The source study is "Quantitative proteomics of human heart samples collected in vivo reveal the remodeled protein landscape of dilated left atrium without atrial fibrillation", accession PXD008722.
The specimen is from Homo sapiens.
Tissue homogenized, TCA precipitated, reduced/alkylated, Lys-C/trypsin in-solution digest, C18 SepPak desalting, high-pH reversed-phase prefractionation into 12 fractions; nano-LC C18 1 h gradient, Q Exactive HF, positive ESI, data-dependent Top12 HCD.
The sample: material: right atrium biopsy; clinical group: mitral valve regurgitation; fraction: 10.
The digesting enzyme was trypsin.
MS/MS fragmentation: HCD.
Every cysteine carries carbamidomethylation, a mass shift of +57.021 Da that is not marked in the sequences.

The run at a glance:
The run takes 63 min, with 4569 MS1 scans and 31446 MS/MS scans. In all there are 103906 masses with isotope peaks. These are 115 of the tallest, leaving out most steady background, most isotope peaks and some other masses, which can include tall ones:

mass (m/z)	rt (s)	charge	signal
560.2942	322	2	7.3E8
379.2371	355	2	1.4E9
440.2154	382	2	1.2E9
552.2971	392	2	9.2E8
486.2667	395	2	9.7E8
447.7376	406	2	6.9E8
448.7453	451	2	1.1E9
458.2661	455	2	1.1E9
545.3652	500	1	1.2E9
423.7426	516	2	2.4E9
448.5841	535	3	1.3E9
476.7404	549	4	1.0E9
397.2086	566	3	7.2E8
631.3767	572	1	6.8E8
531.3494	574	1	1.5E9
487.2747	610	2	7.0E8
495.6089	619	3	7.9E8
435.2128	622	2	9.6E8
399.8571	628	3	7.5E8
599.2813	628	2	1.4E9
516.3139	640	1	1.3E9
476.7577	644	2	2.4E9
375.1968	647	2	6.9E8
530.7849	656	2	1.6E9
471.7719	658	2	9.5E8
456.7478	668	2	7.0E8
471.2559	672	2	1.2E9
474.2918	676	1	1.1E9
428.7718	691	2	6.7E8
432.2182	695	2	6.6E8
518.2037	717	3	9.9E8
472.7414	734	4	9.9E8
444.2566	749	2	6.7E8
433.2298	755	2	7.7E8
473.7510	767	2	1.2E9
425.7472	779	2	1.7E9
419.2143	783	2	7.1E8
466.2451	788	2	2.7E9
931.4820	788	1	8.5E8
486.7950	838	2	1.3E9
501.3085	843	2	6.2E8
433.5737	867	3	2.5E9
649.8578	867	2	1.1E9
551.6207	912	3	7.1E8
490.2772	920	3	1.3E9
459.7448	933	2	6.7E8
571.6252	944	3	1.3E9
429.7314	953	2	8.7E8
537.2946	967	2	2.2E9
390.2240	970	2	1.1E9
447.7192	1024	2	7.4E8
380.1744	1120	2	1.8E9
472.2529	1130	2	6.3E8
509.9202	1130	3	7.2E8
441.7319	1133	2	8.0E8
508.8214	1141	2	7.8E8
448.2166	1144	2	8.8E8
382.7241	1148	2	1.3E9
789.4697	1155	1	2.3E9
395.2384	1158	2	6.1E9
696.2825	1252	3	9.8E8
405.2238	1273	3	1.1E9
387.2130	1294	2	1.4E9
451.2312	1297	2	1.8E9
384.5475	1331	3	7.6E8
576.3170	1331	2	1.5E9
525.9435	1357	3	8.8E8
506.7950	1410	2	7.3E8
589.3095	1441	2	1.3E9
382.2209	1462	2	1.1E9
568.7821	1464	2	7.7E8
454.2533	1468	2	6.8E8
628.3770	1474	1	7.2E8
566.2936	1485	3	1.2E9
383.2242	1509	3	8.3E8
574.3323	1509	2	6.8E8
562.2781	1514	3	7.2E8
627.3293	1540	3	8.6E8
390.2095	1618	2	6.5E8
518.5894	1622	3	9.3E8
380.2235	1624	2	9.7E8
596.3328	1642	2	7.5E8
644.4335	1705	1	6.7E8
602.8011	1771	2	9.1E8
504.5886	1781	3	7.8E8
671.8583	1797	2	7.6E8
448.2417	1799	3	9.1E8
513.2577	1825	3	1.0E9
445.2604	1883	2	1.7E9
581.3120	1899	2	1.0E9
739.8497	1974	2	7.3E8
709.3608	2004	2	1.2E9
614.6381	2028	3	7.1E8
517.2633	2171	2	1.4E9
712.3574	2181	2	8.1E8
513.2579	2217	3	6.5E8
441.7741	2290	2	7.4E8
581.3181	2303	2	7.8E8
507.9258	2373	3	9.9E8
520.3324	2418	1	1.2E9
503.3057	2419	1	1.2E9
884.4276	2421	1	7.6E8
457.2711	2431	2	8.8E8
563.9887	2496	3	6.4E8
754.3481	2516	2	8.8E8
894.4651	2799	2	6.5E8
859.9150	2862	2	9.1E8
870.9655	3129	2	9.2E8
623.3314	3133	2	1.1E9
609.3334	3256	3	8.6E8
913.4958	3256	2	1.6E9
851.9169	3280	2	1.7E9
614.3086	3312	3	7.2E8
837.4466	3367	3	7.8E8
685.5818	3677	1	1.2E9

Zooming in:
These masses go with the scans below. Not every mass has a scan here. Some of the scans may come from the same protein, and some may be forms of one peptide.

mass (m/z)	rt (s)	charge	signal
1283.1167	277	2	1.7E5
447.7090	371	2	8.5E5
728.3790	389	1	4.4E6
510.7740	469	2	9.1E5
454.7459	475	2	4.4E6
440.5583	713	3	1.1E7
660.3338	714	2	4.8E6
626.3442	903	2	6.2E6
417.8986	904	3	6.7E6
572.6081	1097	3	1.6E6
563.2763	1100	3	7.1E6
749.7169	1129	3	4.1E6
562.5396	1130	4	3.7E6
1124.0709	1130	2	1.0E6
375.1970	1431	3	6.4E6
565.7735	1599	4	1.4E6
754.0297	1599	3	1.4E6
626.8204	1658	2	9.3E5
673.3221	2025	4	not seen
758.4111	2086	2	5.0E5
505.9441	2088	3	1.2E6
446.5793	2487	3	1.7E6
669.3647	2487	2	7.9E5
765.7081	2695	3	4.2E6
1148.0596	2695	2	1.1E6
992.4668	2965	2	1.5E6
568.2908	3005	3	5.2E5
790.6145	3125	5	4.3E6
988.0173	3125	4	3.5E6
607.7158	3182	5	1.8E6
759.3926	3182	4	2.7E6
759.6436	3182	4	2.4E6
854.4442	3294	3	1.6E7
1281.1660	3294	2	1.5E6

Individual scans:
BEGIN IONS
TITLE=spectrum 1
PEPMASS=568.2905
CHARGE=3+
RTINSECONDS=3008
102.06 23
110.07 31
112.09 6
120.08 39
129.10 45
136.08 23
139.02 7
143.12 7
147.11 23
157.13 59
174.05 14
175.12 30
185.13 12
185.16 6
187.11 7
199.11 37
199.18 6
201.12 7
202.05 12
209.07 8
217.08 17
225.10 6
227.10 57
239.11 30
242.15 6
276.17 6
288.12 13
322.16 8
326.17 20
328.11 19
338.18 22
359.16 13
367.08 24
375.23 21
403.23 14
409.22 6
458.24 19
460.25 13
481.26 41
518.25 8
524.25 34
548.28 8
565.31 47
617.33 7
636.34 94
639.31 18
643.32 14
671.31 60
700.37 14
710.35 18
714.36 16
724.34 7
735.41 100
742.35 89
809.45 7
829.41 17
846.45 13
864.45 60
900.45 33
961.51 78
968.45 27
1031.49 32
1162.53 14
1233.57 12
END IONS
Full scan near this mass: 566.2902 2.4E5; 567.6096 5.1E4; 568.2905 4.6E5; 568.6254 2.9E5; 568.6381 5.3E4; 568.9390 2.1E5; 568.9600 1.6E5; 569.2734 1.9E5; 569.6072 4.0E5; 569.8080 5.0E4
Possible identities:
* THVADFAPEVAW[Trp->Kynurenin]VTR, 90%
Fragment assignments: 102.06: imm E, 110.07: imm H, 112.09: imm R-NH3, 120.08: imm F, 175.12: y1, 199.11: int. PE-CO, 201.12: int. VT, 227.10: int. PE, 239.11: b2, 276.17: y2, 326.17: int. PEV, 338.18: b3, 375.23: y3, 409.22: b4, 481.26: y8^2, 524.25: b5, 548.28: y4-NH3, 565.31: y4, 636.34: y5, 639.31: y11-NH3^2, 643.32: a6, 671.31: b6, 714.36: a7, 724.34: b7-H2O, 735.41: y6, 742.35: b7, 846.45: y7-H2O, 864.45: y7, 961.51: y8, 968.45: b9

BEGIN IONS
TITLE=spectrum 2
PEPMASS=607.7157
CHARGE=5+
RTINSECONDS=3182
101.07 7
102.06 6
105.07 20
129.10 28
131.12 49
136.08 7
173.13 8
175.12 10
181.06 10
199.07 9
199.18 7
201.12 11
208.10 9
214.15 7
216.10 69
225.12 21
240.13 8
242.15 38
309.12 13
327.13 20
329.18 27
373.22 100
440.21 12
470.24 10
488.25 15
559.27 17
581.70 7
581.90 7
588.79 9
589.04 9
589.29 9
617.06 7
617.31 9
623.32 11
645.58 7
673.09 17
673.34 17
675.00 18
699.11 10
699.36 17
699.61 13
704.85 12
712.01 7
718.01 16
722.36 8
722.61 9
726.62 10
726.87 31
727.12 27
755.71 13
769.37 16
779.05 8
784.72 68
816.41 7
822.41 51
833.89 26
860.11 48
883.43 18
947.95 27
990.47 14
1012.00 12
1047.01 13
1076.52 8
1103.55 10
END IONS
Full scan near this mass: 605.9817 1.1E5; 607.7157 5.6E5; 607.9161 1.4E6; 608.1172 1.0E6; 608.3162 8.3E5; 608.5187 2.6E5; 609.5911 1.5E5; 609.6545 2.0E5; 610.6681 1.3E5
Possible identities:
* LQSQLLSLEKEVEEYKNFRPDDPTR, 99%
Fragment assignments: 101.07: imm Q, 102.06: imm E, 136.08: imm Y, 173.13: int. LS-CO, 175.12: y1, 201.12: int. LS, 214.15: a2, 216.10: int. QS, 225.12: b2-NH3, 242.15: b2, 329.18: b3, 373.22: y3, 440.21: b4-NH3, 470.24: y11^3, 488.25: y4, 559.27: y9^2, 589.29: y14^3, 623.32: y10^2, 675.00: y16^3, 704.85: y11^2, 718.01: y17^3, 755.71: y18^3, 769.37: y12^2, 784.72: y19^3, 822.41: y20^3, 833.89: y13^2, 860.11: y21^3, 883.43: y14^2, 947.95: y15^2, 1012.00: y16^2, 1076.52: y17^2

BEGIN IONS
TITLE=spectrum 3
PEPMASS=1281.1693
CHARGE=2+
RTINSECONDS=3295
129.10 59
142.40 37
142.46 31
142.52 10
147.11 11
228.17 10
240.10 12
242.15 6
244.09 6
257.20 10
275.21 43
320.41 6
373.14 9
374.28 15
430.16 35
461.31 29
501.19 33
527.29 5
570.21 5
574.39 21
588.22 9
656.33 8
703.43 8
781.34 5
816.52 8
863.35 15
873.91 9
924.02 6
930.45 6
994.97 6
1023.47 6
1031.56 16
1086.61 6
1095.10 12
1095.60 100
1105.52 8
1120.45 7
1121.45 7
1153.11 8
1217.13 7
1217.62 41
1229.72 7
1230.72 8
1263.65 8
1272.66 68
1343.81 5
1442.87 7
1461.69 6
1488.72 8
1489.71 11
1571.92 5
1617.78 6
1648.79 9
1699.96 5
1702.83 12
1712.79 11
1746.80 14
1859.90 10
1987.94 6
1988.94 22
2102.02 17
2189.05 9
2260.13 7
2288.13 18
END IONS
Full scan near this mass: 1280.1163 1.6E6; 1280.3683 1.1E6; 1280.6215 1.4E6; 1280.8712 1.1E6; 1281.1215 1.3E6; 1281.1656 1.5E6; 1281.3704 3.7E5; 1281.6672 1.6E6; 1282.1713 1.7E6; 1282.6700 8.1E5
Possible identities:
* [Acetyl]-SQDGASQFQEVIRQELELSVKK, 99%
Fragment assignments: 129.10: y1-H2O, 147.11: y1, 240.10: b2-H2O, 244.09: int. DGA, 257.20: y2-H2O, 275.21: y2, 373.14: b3, 374.28: y3, 430.16: b4, 461.31: y4, 501.19: b5, 527.29: int. IRQE, 570.21: b6-H2O, 574.39: y5, 588.22: b6, 703.43: y6, 816.52: y7, 863.35: b8, 1095.10: y19^2, 1120.45: b10, 1121.45: b10+i, 1229.72: y10, 1230.72: y10+i, 1272.66: prec-NH3^2, 1987.94: b17

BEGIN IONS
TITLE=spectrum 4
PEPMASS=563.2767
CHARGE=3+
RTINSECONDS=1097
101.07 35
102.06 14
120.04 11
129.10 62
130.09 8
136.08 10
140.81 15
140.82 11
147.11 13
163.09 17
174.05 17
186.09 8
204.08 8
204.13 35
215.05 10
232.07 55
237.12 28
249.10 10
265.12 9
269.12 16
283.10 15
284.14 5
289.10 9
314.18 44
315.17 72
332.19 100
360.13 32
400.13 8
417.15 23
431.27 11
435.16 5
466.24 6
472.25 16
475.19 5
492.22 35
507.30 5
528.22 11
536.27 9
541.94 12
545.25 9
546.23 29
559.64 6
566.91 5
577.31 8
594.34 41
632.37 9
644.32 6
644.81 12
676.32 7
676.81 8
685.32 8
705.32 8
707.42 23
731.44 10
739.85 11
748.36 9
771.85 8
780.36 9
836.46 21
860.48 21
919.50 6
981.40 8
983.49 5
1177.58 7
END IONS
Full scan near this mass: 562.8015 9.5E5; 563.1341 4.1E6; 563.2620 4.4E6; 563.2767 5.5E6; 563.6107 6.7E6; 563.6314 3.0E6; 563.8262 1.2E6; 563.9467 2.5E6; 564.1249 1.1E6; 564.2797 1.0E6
Possible identities:
* KW[Trp->Kynurenin]QEEM[Oxidation]ELYRQK, 90%
Fragment assignments: 101.07: imm Q, 102.06: imm E, 129.10: y1-H2O, 130.09: y1-NH3, 136.08: imm Y, 147.11: y1, 431.27: y3, 541.94: prec-CH4SO^3, 577.31: y4-NH3, 594.34: y4, 676.32: y10-H2O^2, 676.81: y10-NH3^2, 685.32: y10^2, 705.32: b5, 707.42: y5, 748.36: y11-CH4SO^2, 771.85: y11-NH3^2, 780.36: y11^2, 836.46: y6, 919.50: y7-CH4SO, 981.40: b7, 983.49: y7, 1177.58: y9-CH4SO

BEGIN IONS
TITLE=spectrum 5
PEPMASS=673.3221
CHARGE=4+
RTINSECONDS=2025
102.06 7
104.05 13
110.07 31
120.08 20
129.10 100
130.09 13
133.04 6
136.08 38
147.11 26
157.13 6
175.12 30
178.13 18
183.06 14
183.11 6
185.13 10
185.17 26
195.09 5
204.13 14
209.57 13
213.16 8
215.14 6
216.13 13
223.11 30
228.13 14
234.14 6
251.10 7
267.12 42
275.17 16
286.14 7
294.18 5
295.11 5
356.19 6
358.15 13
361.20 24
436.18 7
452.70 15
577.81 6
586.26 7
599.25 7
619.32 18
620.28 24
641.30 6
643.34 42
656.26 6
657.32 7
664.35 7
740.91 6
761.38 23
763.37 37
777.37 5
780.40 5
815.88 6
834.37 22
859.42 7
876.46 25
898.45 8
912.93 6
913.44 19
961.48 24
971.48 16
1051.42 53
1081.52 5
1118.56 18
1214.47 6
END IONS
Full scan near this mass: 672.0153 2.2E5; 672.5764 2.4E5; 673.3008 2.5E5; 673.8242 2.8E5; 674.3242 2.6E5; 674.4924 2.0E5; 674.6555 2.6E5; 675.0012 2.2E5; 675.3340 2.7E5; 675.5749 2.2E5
Possible identities: no peptide assigned

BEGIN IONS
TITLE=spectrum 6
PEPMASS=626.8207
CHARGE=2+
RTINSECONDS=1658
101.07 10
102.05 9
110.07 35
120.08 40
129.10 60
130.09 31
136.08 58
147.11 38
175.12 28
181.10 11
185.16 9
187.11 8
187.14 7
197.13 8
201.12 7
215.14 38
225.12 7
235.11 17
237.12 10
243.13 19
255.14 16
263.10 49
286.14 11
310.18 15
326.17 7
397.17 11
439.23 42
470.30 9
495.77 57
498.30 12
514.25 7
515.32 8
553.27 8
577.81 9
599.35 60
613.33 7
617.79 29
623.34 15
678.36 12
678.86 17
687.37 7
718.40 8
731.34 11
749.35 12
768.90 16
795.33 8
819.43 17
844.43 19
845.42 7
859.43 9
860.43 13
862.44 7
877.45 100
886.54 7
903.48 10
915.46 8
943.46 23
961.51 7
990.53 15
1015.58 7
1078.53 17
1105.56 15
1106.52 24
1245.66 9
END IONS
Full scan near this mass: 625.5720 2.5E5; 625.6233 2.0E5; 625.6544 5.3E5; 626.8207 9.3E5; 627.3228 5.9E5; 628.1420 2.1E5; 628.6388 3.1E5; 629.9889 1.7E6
Possible identities:
* FDLPNREAYK, 99%
Fragment assignments: 102.05: imm E, 120.08: imm F, 129.10: y1-H2O, 130.09: y1-NH3, 136.08: imm Y, 147.11: y1, 235.11: a2, 263.10: b2, 310.18: y2, 326.17: int. DLP, 439.23: y7^2, 495.77: y8^2, 860.43: y7-NH3, 877.45: y7, 943.46: b8, 990.53: y8, 1078.53: a9, 1105.56: y9, 1106.52: b9

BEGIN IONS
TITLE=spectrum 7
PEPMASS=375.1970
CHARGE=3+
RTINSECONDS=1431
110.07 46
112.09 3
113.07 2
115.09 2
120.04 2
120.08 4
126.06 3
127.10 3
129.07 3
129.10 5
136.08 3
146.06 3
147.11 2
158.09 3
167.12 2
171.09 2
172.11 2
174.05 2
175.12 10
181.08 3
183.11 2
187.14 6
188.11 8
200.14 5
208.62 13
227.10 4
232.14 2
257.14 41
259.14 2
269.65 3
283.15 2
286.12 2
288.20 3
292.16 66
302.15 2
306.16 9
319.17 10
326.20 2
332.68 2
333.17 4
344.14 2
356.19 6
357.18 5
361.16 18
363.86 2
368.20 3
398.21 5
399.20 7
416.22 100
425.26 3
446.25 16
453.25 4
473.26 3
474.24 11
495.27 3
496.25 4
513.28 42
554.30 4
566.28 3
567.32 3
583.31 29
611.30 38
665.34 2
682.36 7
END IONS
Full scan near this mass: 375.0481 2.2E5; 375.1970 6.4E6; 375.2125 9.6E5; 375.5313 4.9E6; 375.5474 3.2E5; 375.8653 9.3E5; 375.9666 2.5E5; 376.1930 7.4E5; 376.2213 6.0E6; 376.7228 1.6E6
Possible identities: unknown

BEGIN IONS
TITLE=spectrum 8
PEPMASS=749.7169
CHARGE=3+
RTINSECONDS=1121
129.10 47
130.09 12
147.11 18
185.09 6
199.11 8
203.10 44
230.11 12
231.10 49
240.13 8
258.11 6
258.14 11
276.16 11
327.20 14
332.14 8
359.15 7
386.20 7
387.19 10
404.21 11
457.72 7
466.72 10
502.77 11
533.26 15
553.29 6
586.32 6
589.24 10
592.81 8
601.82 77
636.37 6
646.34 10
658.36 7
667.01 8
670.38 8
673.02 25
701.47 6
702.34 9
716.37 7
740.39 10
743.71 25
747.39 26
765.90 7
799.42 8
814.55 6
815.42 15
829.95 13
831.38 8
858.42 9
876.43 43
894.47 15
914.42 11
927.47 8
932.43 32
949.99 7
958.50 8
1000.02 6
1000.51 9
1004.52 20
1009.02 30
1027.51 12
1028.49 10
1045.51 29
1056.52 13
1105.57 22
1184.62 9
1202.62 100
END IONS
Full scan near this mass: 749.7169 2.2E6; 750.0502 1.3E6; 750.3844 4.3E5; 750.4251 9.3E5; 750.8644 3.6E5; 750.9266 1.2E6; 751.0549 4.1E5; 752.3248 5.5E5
Possible identities:
* TETQEKNTLPTKETIEQEK, 99%
Fragment assignments: 129.10: y1-H2O, 130.09: y1-NH3, 147.11: y1, 199.11: int. PT, 203.10: a2, 230.11: int. TQ, 231.10: b2, 258.11: int. QE, 258.14: y2-H2O, 276.16: y2, 327.20: int. PTK, 332.14: b3, 359.15: int. ETQ, 386.20: y3-H2O, 387.19: y3-NH3, 404.21: y3, 457.72: b8-H2O^2, 466.72: b8^2, 502.77: y8^2, 533.26: y4, 553.29: y9^2, 589.24: b5, 592.81: y10-H2O^2, 601.82: y10^2, 646.34: y5, 658.36: y11^2, 670.38: int. PTKETI, 673.02: y17^3, 743.71: prec-H2O^3, 747.39: y6, 765.90: y13^2, 829.95: y14^2, 831.38: b7, 858.42: y7-H2O, 876.43: y7, 894.47: y15^2, 914.42: b8-H2O, 932.43: b8, 949.99: y16-NH3^2, 958.50: y16^2, 1000.02: y17-H2O^2, 1000.51: y17-NH3^2, 1004.52: y8, 1009.02: y17^2, 1027.51: b9-H2O, 1028.49: b9-NH3, 1045.51: b9, 1105.57: y9, 1184.62: y10-H2O, 1202.62: y10

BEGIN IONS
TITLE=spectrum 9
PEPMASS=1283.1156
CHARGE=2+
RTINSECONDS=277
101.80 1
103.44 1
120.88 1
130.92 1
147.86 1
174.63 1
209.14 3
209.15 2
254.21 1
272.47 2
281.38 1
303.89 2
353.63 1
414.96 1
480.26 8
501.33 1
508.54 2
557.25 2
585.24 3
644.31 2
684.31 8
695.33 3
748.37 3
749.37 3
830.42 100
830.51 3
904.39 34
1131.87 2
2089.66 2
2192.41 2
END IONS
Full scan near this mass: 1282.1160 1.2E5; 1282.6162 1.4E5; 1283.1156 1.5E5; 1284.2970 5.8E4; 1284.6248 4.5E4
Possible identities: no reliable match

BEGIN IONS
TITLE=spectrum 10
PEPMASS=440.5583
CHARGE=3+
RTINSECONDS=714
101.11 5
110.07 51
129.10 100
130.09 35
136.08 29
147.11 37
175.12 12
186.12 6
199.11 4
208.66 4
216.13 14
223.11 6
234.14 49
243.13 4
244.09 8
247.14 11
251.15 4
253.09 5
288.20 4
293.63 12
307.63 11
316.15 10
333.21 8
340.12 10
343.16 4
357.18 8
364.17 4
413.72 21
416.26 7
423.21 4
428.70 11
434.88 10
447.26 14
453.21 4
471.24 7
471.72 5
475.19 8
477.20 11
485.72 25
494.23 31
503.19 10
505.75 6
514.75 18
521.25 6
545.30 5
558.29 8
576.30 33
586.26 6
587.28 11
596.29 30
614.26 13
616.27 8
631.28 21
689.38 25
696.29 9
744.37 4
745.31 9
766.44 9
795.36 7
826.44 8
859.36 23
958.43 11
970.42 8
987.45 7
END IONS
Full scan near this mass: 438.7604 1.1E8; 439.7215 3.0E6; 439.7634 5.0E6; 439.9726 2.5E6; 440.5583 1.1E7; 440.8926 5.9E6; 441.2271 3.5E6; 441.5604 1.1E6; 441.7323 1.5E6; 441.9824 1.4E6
Possible identities:
* KYSDHLENVSK, 99%
Fragment assignments: 101.11: a1, 110.07: imm H, 129.10: y1-H2O, 130.09: y1-NH3, 136.08: imm Y, 147.11: y1, 216.13: y2-H2O, 234.14: y2, 243.13: int. LE, 244.09: int. EN, 251.15: int. HL, 253.09: int. DH, 307.63: b5-NH3^2, 316.15: b5^2, 333.21: y3, 340.12: int. SDH, 343.16: int. ENV, 357.18: int. LEN, 364.17: b6-NH3^2, 413.72: y7^2, 428.70: b7-NH3^2, 434.88: prec-NH3^3, 447.26: y4, 453.21: int. SDHL, 471.24: y8^2, 477.20: b4-NH3, 485.72: b8-NH3^2, 494.23: b4, 503.19: int. YSDH, 505.75: y9-H2O^2, 514.75: y9^2, 558.29: y5-H2O, 576.30: y5, 587.28: b10^2, 596.29: y10^2, 614.26: b5-NH3, 631.28: b5, 689.38: y6, 744.37: b6, 826.44: y7, 970.42: b8-NH3, 987.45: b8

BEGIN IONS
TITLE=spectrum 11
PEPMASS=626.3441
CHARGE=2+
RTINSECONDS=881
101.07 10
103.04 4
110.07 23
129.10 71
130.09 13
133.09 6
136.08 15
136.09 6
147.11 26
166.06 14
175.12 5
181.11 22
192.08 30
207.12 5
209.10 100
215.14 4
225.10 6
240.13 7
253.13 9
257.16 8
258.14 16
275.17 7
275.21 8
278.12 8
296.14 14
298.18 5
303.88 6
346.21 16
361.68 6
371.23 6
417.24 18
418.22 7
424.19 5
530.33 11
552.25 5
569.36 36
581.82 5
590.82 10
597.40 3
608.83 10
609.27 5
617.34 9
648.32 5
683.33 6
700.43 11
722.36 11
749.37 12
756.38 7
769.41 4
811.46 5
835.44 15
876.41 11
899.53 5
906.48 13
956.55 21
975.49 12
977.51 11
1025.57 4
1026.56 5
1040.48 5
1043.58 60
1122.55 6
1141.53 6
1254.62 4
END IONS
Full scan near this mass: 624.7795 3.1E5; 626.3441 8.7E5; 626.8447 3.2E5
Possible identities:
* AHSGAQGLLAAQK, 99%
Fragment assignments: 101.07: imm Q, 110.07: imm H, 129.10: y1-H2O, 130.09: y1-NH3, 147.11: y1, 181.11: a2, 209.10: b2, 225.10: int. HS, 257.16: y2-H2O, 258.14: y2-NH3, 275.17: y2, 278.12: b3-H2O, 296.14: b3, 346.21: y3, 361.68: b8^2, 417.24: y4, 418.22: b9^2, 424.19: b5, 530.33: y5, 552.25: b6, 581.82: y12-H2O^2, 590.82: y12^2, 609.27: b7, 617.34: prec-H2O^2, 700.43: y7, 722.36: b8, 811.46: y8-NH3, 835.44: b9, 899.53: y9, 906.48: b10, 956.55: y10, 977.51: b11, 1025.57: y11-H2O, 1026.56: y11-NH3, 1043.58: y11

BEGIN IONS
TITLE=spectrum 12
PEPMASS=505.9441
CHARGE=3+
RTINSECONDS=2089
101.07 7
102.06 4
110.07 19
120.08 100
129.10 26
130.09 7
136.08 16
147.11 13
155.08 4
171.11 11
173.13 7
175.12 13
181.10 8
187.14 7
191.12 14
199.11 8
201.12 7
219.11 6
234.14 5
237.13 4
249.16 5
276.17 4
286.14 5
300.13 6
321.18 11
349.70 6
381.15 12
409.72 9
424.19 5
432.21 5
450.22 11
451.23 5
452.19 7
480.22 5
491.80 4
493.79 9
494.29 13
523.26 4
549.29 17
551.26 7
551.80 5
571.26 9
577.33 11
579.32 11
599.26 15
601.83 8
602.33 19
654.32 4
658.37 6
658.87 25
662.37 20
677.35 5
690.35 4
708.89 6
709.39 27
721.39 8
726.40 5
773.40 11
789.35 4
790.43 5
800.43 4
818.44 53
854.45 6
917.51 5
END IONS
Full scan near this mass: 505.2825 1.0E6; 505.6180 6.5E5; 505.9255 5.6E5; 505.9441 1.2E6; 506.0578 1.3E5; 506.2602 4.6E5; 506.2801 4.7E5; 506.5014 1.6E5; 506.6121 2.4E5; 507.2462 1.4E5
Possible identities:
* KHEALFQLVESSK, 99%
Fragment assignments: 101.07: imm Q, 102.06: imm E, 110.07: imm H, 120.08: imm F, 129.10: y1-H2O, 130.09: y1-NH3, 147.11: y1, 234.14: y2, 321.18: y3, 432.21: y4-H2O, 450.22: y4, 451.23: int. HEAL, 549.29: y5, 579.32: b5, 662.37: y6, 726.40: b6, 773.40: y7-NH3, 790.43: y7, 854.45: b7
Further peaks fit a co-eluting peptide: FADQHVPGSPFSVK/3 at m/z 505.93, with 219.11: b2, 577.33: y5, 599.26: b5, 721.39: y7, 818.44: y8, 917.51: y9

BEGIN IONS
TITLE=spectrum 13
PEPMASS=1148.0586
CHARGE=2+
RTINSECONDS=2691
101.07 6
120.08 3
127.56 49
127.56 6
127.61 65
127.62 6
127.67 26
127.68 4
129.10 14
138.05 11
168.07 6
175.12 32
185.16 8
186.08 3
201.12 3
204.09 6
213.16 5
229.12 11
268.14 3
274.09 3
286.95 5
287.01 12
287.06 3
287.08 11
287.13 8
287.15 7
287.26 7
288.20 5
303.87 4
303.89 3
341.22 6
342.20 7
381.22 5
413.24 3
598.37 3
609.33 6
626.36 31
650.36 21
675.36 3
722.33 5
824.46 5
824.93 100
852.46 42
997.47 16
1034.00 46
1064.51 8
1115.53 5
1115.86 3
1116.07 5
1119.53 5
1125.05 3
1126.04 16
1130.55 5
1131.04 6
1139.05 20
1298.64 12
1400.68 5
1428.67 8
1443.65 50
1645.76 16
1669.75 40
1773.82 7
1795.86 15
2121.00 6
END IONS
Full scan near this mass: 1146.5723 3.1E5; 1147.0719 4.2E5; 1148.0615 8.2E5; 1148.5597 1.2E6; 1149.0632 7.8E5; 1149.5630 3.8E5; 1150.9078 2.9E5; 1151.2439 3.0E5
Possible identities:
* VELAGRPEPGYESMEQFTVR, 90%
Fragment assignments: 101.07: imm Q, 120.08: imm F, 175.12: y1, 201.12: a2, 229.12: b2, 342.20: b3, 413.24: b4, 598.37: a6, 609.33: b6-NH3, 626.36: b6, 650.36: y5, 722.33: y12^2, 824.46: a8, 852.46: b8, 997.47: y8, 1034.00: y18^2, 1139.05: prec-H2O^2, 1298.64: b12, 1443.65: y12, 1645.76: b15, 1669.75: y14, 1773.82: b16, 2121.00: b19

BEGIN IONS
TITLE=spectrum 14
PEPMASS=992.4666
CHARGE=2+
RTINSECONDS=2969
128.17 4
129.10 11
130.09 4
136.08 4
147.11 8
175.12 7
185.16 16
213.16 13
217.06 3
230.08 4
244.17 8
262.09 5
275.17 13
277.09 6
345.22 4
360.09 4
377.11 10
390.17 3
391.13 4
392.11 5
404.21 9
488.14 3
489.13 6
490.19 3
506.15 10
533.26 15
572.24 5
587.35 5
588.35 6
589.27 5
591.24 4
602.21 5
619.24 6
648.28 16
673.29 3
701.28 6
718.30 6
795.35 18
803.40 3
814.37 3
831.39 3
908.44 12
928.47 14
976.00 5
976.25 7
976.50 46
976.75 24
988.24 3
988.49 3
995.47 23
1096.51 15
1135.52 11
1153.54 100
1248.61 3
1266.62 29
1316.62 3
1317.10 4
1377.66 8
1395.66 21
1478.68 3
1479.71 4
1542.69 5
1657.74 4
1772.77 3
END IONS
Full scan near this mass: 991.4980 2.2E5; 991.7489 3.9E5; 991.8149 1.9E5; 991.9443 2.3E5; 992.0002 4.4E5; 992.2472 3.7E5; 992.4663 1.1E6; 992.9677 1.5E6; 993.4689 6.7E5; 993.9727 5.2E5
Possible identities: no peptide assigned

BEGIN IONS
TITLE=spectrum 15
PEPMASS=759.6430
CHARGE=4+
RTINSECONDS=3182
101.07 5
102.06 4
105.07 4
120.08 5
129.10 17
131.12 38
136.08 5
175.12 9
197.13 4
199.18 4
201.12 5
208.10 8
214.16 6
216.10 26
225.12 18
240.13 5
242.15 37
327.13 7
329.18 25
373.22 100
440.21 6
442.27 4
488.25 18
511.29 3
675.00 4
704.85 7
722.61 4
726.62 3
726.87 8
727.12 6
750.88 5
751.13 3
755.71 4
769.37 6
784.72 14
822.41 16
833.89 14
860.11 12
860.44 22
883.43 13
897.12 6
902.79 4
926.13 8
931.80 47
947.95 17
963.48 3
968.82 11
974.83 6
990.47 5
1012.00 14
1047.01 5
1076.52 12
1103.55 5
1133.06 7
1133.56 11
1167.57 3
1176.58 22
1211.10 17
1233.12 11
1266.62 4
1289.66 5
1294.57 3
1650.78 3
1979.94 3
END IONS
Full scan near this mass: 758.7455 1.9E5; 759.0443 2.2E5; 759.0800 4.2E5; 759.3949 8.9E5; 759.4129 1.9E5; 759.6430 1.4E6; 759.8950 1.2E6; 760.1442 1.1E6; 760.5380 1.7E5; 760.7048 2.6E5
Possible identities:
* LQSQLLSLEKEVEEYKNFRPDDPTR via the M+1 peak, 98%
Fragment assignments: 101.07: imm Q, 102.06: imm E, 120.08: imm F, 136.08: imm Y, 175.12: y1, 201.12: int. LS, 214.16: a2, 216.10: int. QS, 225.12: b2-NH3, 242.15: b2, 329.18: b3, 373.22: y3, 440.21: b4-NH3, 442.27: int. SQLL, 488.25: y4, 675.00: y16^3, 704.85: y11^2, 755.71: y18^3, 769.37: y12^2, 784.72: y19^3, 822.41: y20^3, 833.89: y13^2, 860.11: y21^3, 860.44: y21^3+i, 883.43: y14^2, 902.79: y22^3, 931.80: y23^3, 947.95: y15^2, 1012.00: y16^2, 1076.52: y17^2, 1133.06: y18^2, 1133.56: y18^2+i, 1167.57: y19-H2O^2, 1176.58: y19^2, 1233.12: y20^2, 1289.66: y21^2

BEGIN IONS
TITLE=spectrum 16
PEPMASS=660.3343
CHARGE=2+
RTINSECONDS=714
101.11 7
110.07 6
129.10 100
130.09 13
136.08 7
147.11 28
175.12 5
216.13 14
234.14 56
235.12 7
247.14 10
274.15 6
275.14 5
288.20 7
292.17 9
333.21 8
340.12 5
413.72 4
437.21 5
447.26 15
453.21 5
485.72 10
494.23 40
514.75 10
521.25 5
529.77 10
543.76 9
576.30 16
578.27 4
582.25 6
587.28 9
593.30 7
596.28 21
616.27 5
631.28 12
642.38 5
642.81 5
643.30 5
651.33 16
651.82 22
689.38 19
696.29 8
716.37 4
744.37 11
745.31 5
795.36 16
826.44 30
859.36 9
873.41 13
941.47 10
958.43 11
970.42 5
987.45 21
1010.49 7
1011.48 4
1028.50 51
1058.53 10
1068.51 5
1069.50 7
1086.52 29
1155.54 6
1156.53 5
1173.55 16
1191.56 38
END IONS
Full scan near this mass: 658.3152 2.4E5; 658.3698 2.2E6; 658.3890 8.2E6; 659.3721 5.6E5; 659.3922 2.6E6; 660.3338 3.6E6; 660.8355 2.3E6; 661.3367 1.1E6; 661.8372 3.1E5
Same neutral mass as scan 10, in a different charge state and at about the same time. Shared peaks include scan 10's y3, y4, y5, y6, y7, y7^2, y9^2 and y10^2.
Possible identities:
* KYSDHLENVSK, 99%
Fragment assignments: 101.11: a1, 110.07: imm H, 129.10: y1-H2O, 130.09: y1-NH3, 136.08: imm Y, 147.11: y1, 216.13: y2-H2O, 234.14: y2, 274.15: b2-H2O, 275.14: b2-NH3, 292.17: b2, 333.21: y3, 340.12: int. SDH, 413.72: y7^2, 437.21: b7^2, 447.26: y4, 453.21: int. SDHL, 485.72: b8-NH3^2, 494.23: b4, 514.75: y9^2, 543.76: b9^2, 576.30: y5, 578.27: b10-H2O^2, 587.28: b10^2, 596.28: y10^2, 631.28: b5, 651.33: prec-H2O^2, 651.82: prec-NH3^2, 689.38: y6, 716.37: a6, 744.37: b6, 826.44: y7, 873.41: b7, 941.47: y8, 970.42: b8-NH3, 987.45: b8, 1010.49: y9-H2O, 1011.48: y9-NH3, 1028.50: y9, 1058.53: a9, 1068.51: b9-H2O, 1069.50: b9-NH3, 1086.52: b9, 1155.54: b10-H2O, 1156.53: b10-NH3, 1173.55: b10, 1191.56: y10

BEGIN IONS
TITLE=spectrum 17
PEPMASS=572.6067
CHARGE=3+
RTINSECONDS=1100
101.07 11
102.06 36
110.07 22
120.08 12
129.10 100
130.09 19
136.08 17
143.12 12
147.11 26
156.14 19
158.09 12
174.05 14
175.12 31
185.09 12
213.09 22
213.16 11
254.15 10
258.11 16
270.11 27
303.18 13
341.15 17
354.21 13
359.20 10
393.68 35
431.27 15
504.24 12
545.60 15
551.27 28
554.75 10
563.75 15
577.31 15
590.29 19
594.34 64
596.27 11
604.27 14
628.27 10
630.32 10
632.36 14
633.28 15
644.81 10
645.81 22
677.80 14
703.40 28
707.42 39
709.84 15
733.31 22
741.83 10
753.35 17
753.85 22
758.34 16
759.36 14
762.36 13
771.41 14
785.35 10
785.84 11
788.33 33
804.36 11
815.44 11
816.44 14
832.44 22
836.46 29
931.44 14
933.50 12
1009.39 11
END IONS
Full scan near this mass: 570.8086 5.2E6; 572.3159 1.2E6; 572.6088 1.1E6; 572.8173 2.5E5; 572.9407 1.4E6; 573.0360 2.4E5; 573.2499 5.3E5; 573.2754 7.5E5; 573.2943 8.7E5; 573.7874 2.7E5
Against scan 4, the neutral mass is about 27.99 Da heavier. Recurring here: scan 4's y1, y3, y4, y5 and y6. Moved by the same mass: that scan's b5 to 733.31, b7 to 1009.39.
Possible identities:
* KW[Dioxidation]QEEM[Oxidation]ELYRQK, 85%
* other, 15%
Fragment assignments: 101.07: imm Q, 102.06: imm E, 129.10: y1-H2O, 130.09: y1-NH3, 136.08: imm Y, 147.11: y1, 354.21: y5^2, 431.27: y3, 551.27: prec-CH4SO^3, 577.31: y4-NH3, 594.34: y4, 604.27: b4, 707.42: y5, 733.31: b5, 785.35: b11^2, 785.84: y11-NH3^2, 836.46: y6, 1009.39: b7

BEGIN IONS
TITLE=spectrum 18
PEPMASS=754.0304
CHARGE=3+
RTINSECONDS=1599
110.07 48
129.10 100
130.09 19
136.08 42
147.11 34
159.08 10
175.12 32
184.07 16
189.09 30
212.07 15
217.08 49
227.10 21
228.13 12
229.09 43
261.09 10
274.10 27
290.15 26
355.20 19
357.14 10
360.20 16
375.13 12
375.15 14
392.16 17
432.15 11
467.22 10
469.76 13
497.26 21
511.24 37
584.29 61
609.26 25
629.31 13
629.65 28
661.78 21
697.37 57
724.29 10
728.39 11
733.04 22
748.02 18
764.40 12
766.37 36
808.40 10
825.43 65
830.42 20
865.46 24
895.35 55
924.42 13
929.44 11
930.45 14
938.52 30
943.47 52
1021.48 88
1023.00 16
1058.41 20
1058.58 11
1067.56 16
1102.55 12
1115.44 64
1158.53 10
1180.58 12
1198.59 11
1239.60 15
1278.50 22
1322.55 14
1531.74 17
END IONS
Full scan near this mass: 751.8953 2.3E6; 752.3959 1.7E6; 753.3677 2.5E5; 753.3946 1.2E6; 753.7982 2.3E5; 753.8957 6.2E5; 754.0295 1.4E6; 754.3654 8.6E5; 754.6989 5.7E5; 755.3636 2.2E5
Possible identities:
* SEGTPEKPLYHPCVCTGSIK, 99%
Fragment assignments: 110.07: imm H, 129.10: y1-H2O, 130.09: y1-NH3, 136.08: imm Y, 147.11: y1, 189.09: a2, 217.08: b2, 274.10: b3, 355.20: int. PEK, 357.14: b4-H2O, 375.15: b4, 511.24: y9^2, 728.39: int. PEKPLY, 748.02: prec-H2O^3, 764.40: y7, 766.37: y13^2, 830.42: y14^2, 924.42: y8, 943.47: y16^2, 1021.48: y9, 1102.55: b10, 1158.53: y10, 1239.60: b11, 1531.74: y13

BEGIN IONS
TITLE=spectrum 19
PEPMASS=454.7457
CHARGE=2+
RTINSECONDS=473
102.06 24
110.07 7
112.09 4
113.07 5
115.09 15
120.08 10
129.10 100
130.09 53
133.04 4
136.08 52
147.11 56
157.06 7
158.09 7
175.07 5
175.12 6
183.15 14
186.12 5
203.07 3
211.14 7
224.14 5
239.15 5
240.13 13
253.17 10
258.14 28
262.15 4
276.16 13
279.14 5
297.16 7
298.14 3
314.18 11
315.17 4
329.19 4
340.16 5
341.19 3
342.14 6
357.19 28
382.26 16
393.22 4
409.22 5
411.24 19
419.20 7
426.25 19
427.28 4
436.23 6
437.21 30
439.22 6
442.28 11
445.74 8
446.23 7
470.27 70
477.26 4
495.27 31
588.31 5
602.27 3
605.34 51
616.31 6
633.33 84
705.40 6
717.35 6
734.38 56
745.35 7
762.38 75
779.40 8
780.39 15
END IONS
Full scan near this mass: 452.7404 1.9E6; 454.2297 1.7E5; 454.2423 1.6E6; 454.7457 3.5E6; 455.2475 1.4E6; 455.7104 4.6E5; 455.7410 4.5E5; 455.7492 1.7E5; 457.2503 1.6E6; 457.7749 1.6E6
Possible identities:
* RAELYEK, 98%
Fragment assignments: 102.06: imm E, 112.09: imm R-NH3, 129.10: y1-H2O, 130.09: y1-NH3, 136.08: imm Y, 147.11: y1, 258.14: y2-H2O, 276.16: y2, 329.19: a3, 340.16: b3-NH3, 357.19: b3, 439.22: y3, 442.28: a4, 445.74: prec-H2O^2, 446.23: prec-NH3^2, 470.27: b4, 605.34: a5, 616.31: b5-NH3, 633.33: b5, 734.38: a6, 745.35: b6-NH3, 762.38: b6

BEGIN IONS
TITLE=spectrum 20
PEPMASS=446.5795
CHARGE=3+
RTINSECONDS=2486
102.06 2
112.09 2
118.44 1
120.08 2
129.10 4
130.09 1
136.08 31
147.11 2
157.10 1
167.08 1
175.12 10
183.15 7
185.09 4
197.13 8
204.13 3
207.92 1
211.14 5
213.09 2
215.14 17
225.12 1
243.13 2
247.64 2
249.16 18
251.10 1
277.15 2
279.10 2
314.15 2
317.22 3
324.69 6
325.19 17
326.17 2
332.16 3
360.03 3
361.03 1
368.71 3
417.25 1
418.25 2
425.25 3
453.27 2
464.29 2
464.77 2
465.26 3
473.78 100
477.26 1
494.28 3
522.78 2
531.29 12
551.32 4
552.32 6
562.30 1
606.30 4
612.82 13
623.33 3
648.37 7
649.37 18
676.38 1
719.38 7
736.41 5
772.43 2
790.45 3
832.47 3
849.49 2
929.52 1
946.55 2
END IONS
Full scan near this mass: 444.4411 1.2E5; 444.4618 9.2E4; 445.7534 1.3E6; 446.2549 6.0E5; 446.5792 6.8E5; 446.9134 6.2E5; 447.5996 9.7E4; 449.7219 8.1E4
Possible identities:
* LYDPLLEYRR, 99%
Fragment assignments: 102.06: imm E, 112.09: imm R-NH3, 136.08: imm Y, 175.12: y1, 183.15: int. PL-CO, 185.09: int. DP-CO, 211.14: int. PL, 213.09: int. DP, 215.14: int. LE-CO, 225.12: int. LE-H2O, 243.13: int. LE, 247.64: y3^2, 249.16: a2, 251.10: int. YD-CO, 277.15: b2, 279.10: int. YD, 326.17: int. DPL, 368.71: y5^2, 425.25: y6^2, 453.27: int. PLLE, 464.77: y7-H2O^2, 465.26: y7-NH3^2, 473.78: y7^2, 477.26: y3-NH3, 494.28: y3, 522.78: y8-NH3^2, 531.29: y8^2, 606.30: y4-NH3, 612.82: y9^2, 623.33: y4, 719.38: y5-NH3, 736.41: y5, 772.43: int. PLLEYR, 832.47: y6-NH3, 849.49: y6, 929.52: y7-NH3, 946.55: y7

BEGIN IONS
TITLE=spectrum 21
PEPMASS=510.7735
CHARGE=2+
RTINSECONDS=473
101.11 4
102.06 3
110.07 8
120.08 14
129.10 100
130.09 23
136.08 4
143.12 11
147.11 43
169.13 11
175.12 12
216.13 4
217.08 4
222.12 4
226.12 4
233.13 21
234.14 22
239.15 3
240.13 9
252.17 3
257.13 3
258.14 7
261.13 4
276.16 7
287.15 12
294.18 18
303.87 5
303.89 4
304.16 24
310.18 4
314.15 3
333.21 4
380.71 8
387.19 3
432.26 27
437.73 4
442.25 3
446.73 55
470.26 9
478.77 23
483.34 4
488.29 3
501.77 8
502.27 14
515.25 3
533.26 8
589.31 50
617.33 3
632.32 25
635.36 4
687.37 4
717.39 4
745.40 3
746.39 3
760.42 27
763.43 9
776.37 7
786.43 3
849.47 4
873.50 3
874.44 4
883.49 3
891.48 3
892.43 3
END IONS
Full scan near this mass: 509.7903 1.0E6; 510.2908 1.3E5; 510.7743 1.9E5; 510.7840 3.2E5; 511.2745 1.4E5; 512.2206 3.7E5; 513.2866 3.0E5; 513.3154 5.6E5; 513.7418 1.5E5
Possible identities:
* M[Oxidation]LKVEQEK, 99%
Fragment assignments: 101.11: imm K, 102.06: imm E, 129.10: y1-H2O, 130.09: y1-NH3, 147.11: y1, 233.13: a2, 258.14: y2-H2O, 261.13: b2, 276.16: y2, 380.71: y6^2, 387.19: y3-NH3, 478.77: prec-CH4SO^2, 488.29: b4, 501.77: prec-H2O^2, 502.27: prec-NH3^2, 515.25: y4-H2O, 533.26: y4, 617.33: b5, 632.32: y5, 745.40: b6, 760.42: y6, 873.50: y7, 874.44: b7

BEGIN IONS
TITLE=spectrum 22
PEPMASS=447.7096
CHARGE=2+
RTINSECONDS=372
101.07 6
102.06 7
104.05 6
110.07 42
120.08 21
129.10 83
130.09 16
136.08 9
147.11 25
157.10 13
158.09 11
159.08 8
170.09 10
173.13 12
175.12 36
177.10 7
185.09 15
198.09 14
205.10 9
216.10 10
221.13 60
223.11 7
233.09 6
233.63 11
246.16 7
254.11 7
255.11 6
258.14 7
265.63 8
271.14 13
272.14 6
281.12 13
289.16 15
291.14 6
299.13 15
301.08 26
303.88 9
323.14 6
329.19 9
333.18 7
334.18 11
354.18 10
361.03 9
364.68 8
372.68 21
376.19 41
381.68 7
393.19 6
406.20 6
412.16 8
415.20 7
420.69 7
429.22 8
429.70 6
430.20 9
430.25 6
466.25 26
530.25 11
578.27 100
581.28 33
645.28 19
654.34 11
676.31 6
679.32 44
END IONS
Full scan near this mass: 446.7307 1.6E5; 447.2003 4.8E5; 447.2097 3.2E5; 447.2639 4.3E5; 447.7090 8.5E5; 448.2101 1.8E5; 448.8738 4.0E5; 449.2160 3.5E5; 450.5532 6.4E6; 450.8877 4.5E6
Possible identities:
* GGTTMASGGR, 99%
Fragment assignments: 104.05: imm M, 158.09: y1-NH3, 175.12: y1, 198.09: b3-H2O, 216.10: b3, 272.14: y3-NH3, 281.12: y6-NH3^2, 289.16: y3, 299.13: b4-H2O, 376.19: y4, 381.68: y8-H2O^2, 429.22: y5-H2O, 430.20: y5-NH3, 578.27: y6, 679.32: y7

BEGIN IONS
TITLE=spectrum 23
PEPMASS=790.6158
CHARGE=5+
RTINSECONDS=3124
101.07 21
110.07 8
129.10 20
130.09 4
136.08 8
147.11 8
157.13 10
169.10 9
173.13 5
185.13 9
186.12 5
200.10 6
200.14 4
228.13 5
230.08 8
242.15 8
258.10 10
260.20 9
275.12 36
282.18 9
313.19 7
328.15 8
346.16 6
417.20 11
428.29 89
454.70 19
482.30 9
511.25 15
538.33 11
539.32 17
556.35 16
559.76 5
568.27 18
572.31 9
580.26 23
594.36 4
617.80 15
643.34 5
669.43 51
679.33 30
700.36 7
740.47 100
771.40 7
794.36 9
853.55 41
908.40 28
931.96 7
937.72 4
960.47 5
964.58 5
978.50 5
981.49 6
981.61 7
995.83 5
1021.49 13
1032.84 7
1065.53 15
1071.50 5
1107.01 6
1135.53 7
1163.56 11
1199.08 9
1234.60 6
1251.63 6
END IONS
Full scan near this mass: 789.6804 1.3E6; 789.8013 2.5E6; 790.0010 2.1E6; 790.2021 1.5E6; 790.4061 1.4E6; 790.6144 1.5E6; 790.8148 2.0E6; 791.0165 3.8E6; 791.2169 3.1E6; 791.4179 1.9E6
Possible identities:
* HHAAYVN[Deamidated]NLNVTEEKYQEALAKGDVTAQIALQPALK, 85%
* HHAAYVNN[Deamidated]LNVTEEKYQEALAKGDVTAQIALQPALK, 10%
Too few site-determining ions to place the modification firmly.
Fragment assignments under the best match: 101.07: imm Q, 110.07: imm H, 129.10: y1-H2O, 130.09: y1-NH3, 136.08: imm Y, 147.11: y1, 157.13: int. AL-CO, 169.10: int. PA, 185.13: int. AL, 186.12: int. KG, 200.10: int. AQ, 200.14: int. AK, 228.13: int. NL, 230.08: int. N[Deamidated]N, 242.15: int. QI, 260.20: y2, 275.12: b2, 282.18: int. PAL, 313.19: int. AQI, 328.15: b3-H2O, 346.16: b3, 417.20: b4, 428.29: y4, 454.70: b8^2, 511.25: b9^2, 539.32: y5-NH3, 556.35: y5, 559.76: b10-NH3^2, 568.27: b10^2, 580.26: b5, 617.80: b11^2, 669.43: y6, 679.33: b6, 740.47: y7, 794.36: b7, 853.55: y8, 908.40: b8, 964.58: y9-NH3, 981.61: y9, 1021.49: b9, 1032.84: b28^3, 1071.50: b18^2, 1107.01: b19^2, 1135.53: b10, 1163.56: b20^2, 1199.08: b21^2, 1234.60: b11

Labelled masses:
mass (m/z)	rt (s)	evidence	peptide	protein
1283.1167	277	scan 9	unknown	-
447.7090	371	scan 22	GGTTMASGGR	TRIM55
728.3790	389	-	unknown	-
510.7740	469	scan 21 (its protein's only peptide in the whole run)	M[Oxidation]LKVEQEK	CCDC88A (rests on one peptide)
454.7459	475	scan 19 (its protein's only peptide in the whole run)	RAELYEK	TTC1 (rests on one peptide)
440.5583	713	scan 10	KYSDHLENVSK	TRIM55
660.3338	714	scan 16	KYSDHLENVSK	TRIM55
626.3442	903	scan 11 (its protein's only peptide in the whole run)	AHSGAQGLLAAQK	YARS2 (rests on one peptide)
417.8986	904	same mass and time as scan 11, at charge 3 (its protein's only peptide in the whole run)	AHSGAQGLLAAQK	YARS2 (rests on one peptide)
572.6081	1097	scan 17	KW[Dioxidation]QEEM[Oxidation]ELYRQK	APOA1
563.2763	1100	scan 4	KW[Trp->Kynurenin]QEEM[Oxidation]ELYRQK	APOA1
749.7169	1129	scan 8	TETQEKNTLPTKETIEQEK	TMSB10
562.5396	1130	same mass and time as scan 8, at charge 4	TETQEKNTLPTKETIEQEK	TMSB10
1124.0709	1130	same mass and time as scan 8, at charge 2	TETQEKNTLPTKETIEQEK	TMSB10
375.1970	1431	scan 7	unknown	-
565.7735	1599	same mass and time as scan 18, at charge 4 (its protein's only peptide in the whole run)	SEGTPEKPLYHPCVCTGSIK	MARCHF6 (rests on one peptide)
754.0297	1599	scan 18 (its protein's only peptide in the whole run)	SEGTPEKPLYHPCVCTGSIK	MARCHF6 (rests on one peptide)
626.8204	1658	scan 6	FDLPNREAYK	SRL
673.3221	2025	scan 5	unknown	-
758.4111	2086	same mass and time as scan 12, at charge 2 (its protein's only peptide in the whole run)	KHEALFQLVESSK	NOSTRIN (rests on one peptide)
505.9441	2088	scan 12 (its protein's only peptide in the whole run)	KHEALFQLVESSK	NOSTRIN (rests on one peptide)
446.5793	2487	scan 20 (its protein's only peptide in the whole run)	LYDPLLEYRR	MTMR2 (rests on one peptide)
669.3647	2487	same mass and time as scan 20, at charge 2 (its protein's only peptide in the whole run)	LYDPLLEYRR	MTMR2 (rests on one peptide)
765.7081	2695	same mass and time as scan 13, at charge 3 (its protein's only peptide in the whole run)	VELAGRPEPGYESMEQFTVR	TRIM54 (rests on one peptide)
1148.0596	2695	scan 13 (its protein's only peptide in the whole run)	VELAGRPEPGYESMEQFTVR	TRIM54 (rests on one peptide)
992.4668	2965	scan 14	unknown	-
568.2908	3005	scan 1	THVADFAPEVAW[Trp->Kynurenin]VTR	EPRS1
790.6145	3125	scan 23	HHAAYVN[Deamidated]NLNVTEEKYQEALAKGDVTAQIALQPALK (site uncertain)	SOD2
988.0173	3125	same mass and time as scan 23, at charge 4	HHAAYVN[Deamidated]NLNVTEEKYQEALAKGDVTAQIALQPALK (site uncertain)	SOD2
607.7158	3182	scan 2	LQSQLLSLEKEVEEYKNFRPDDPTR	DNM2
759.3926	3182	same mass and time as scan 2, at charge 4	LQSQLLSLEKEVEEYKNFRPDDPTR	DNM2
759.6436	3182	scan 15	LQSQLLSLEKEVEEYKNFRPDDPTR via the M+1 peak	DNM2
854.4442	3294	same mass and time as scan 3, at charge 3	[Acetyl]-SQDGASQFQEVIRQELELSVKK	UGP2
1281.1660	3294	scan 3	[Acetyl]-SQDGASQFQEVIRQELELSVKK	UGP2

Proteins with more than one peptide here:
- Scans 10, 16 and 22: 2 peptides of Tripartite motif-containing protein 55 (TRIM55, Q9BYV6). These scans cover residues 66-75 and 250-260 of its 548 residues.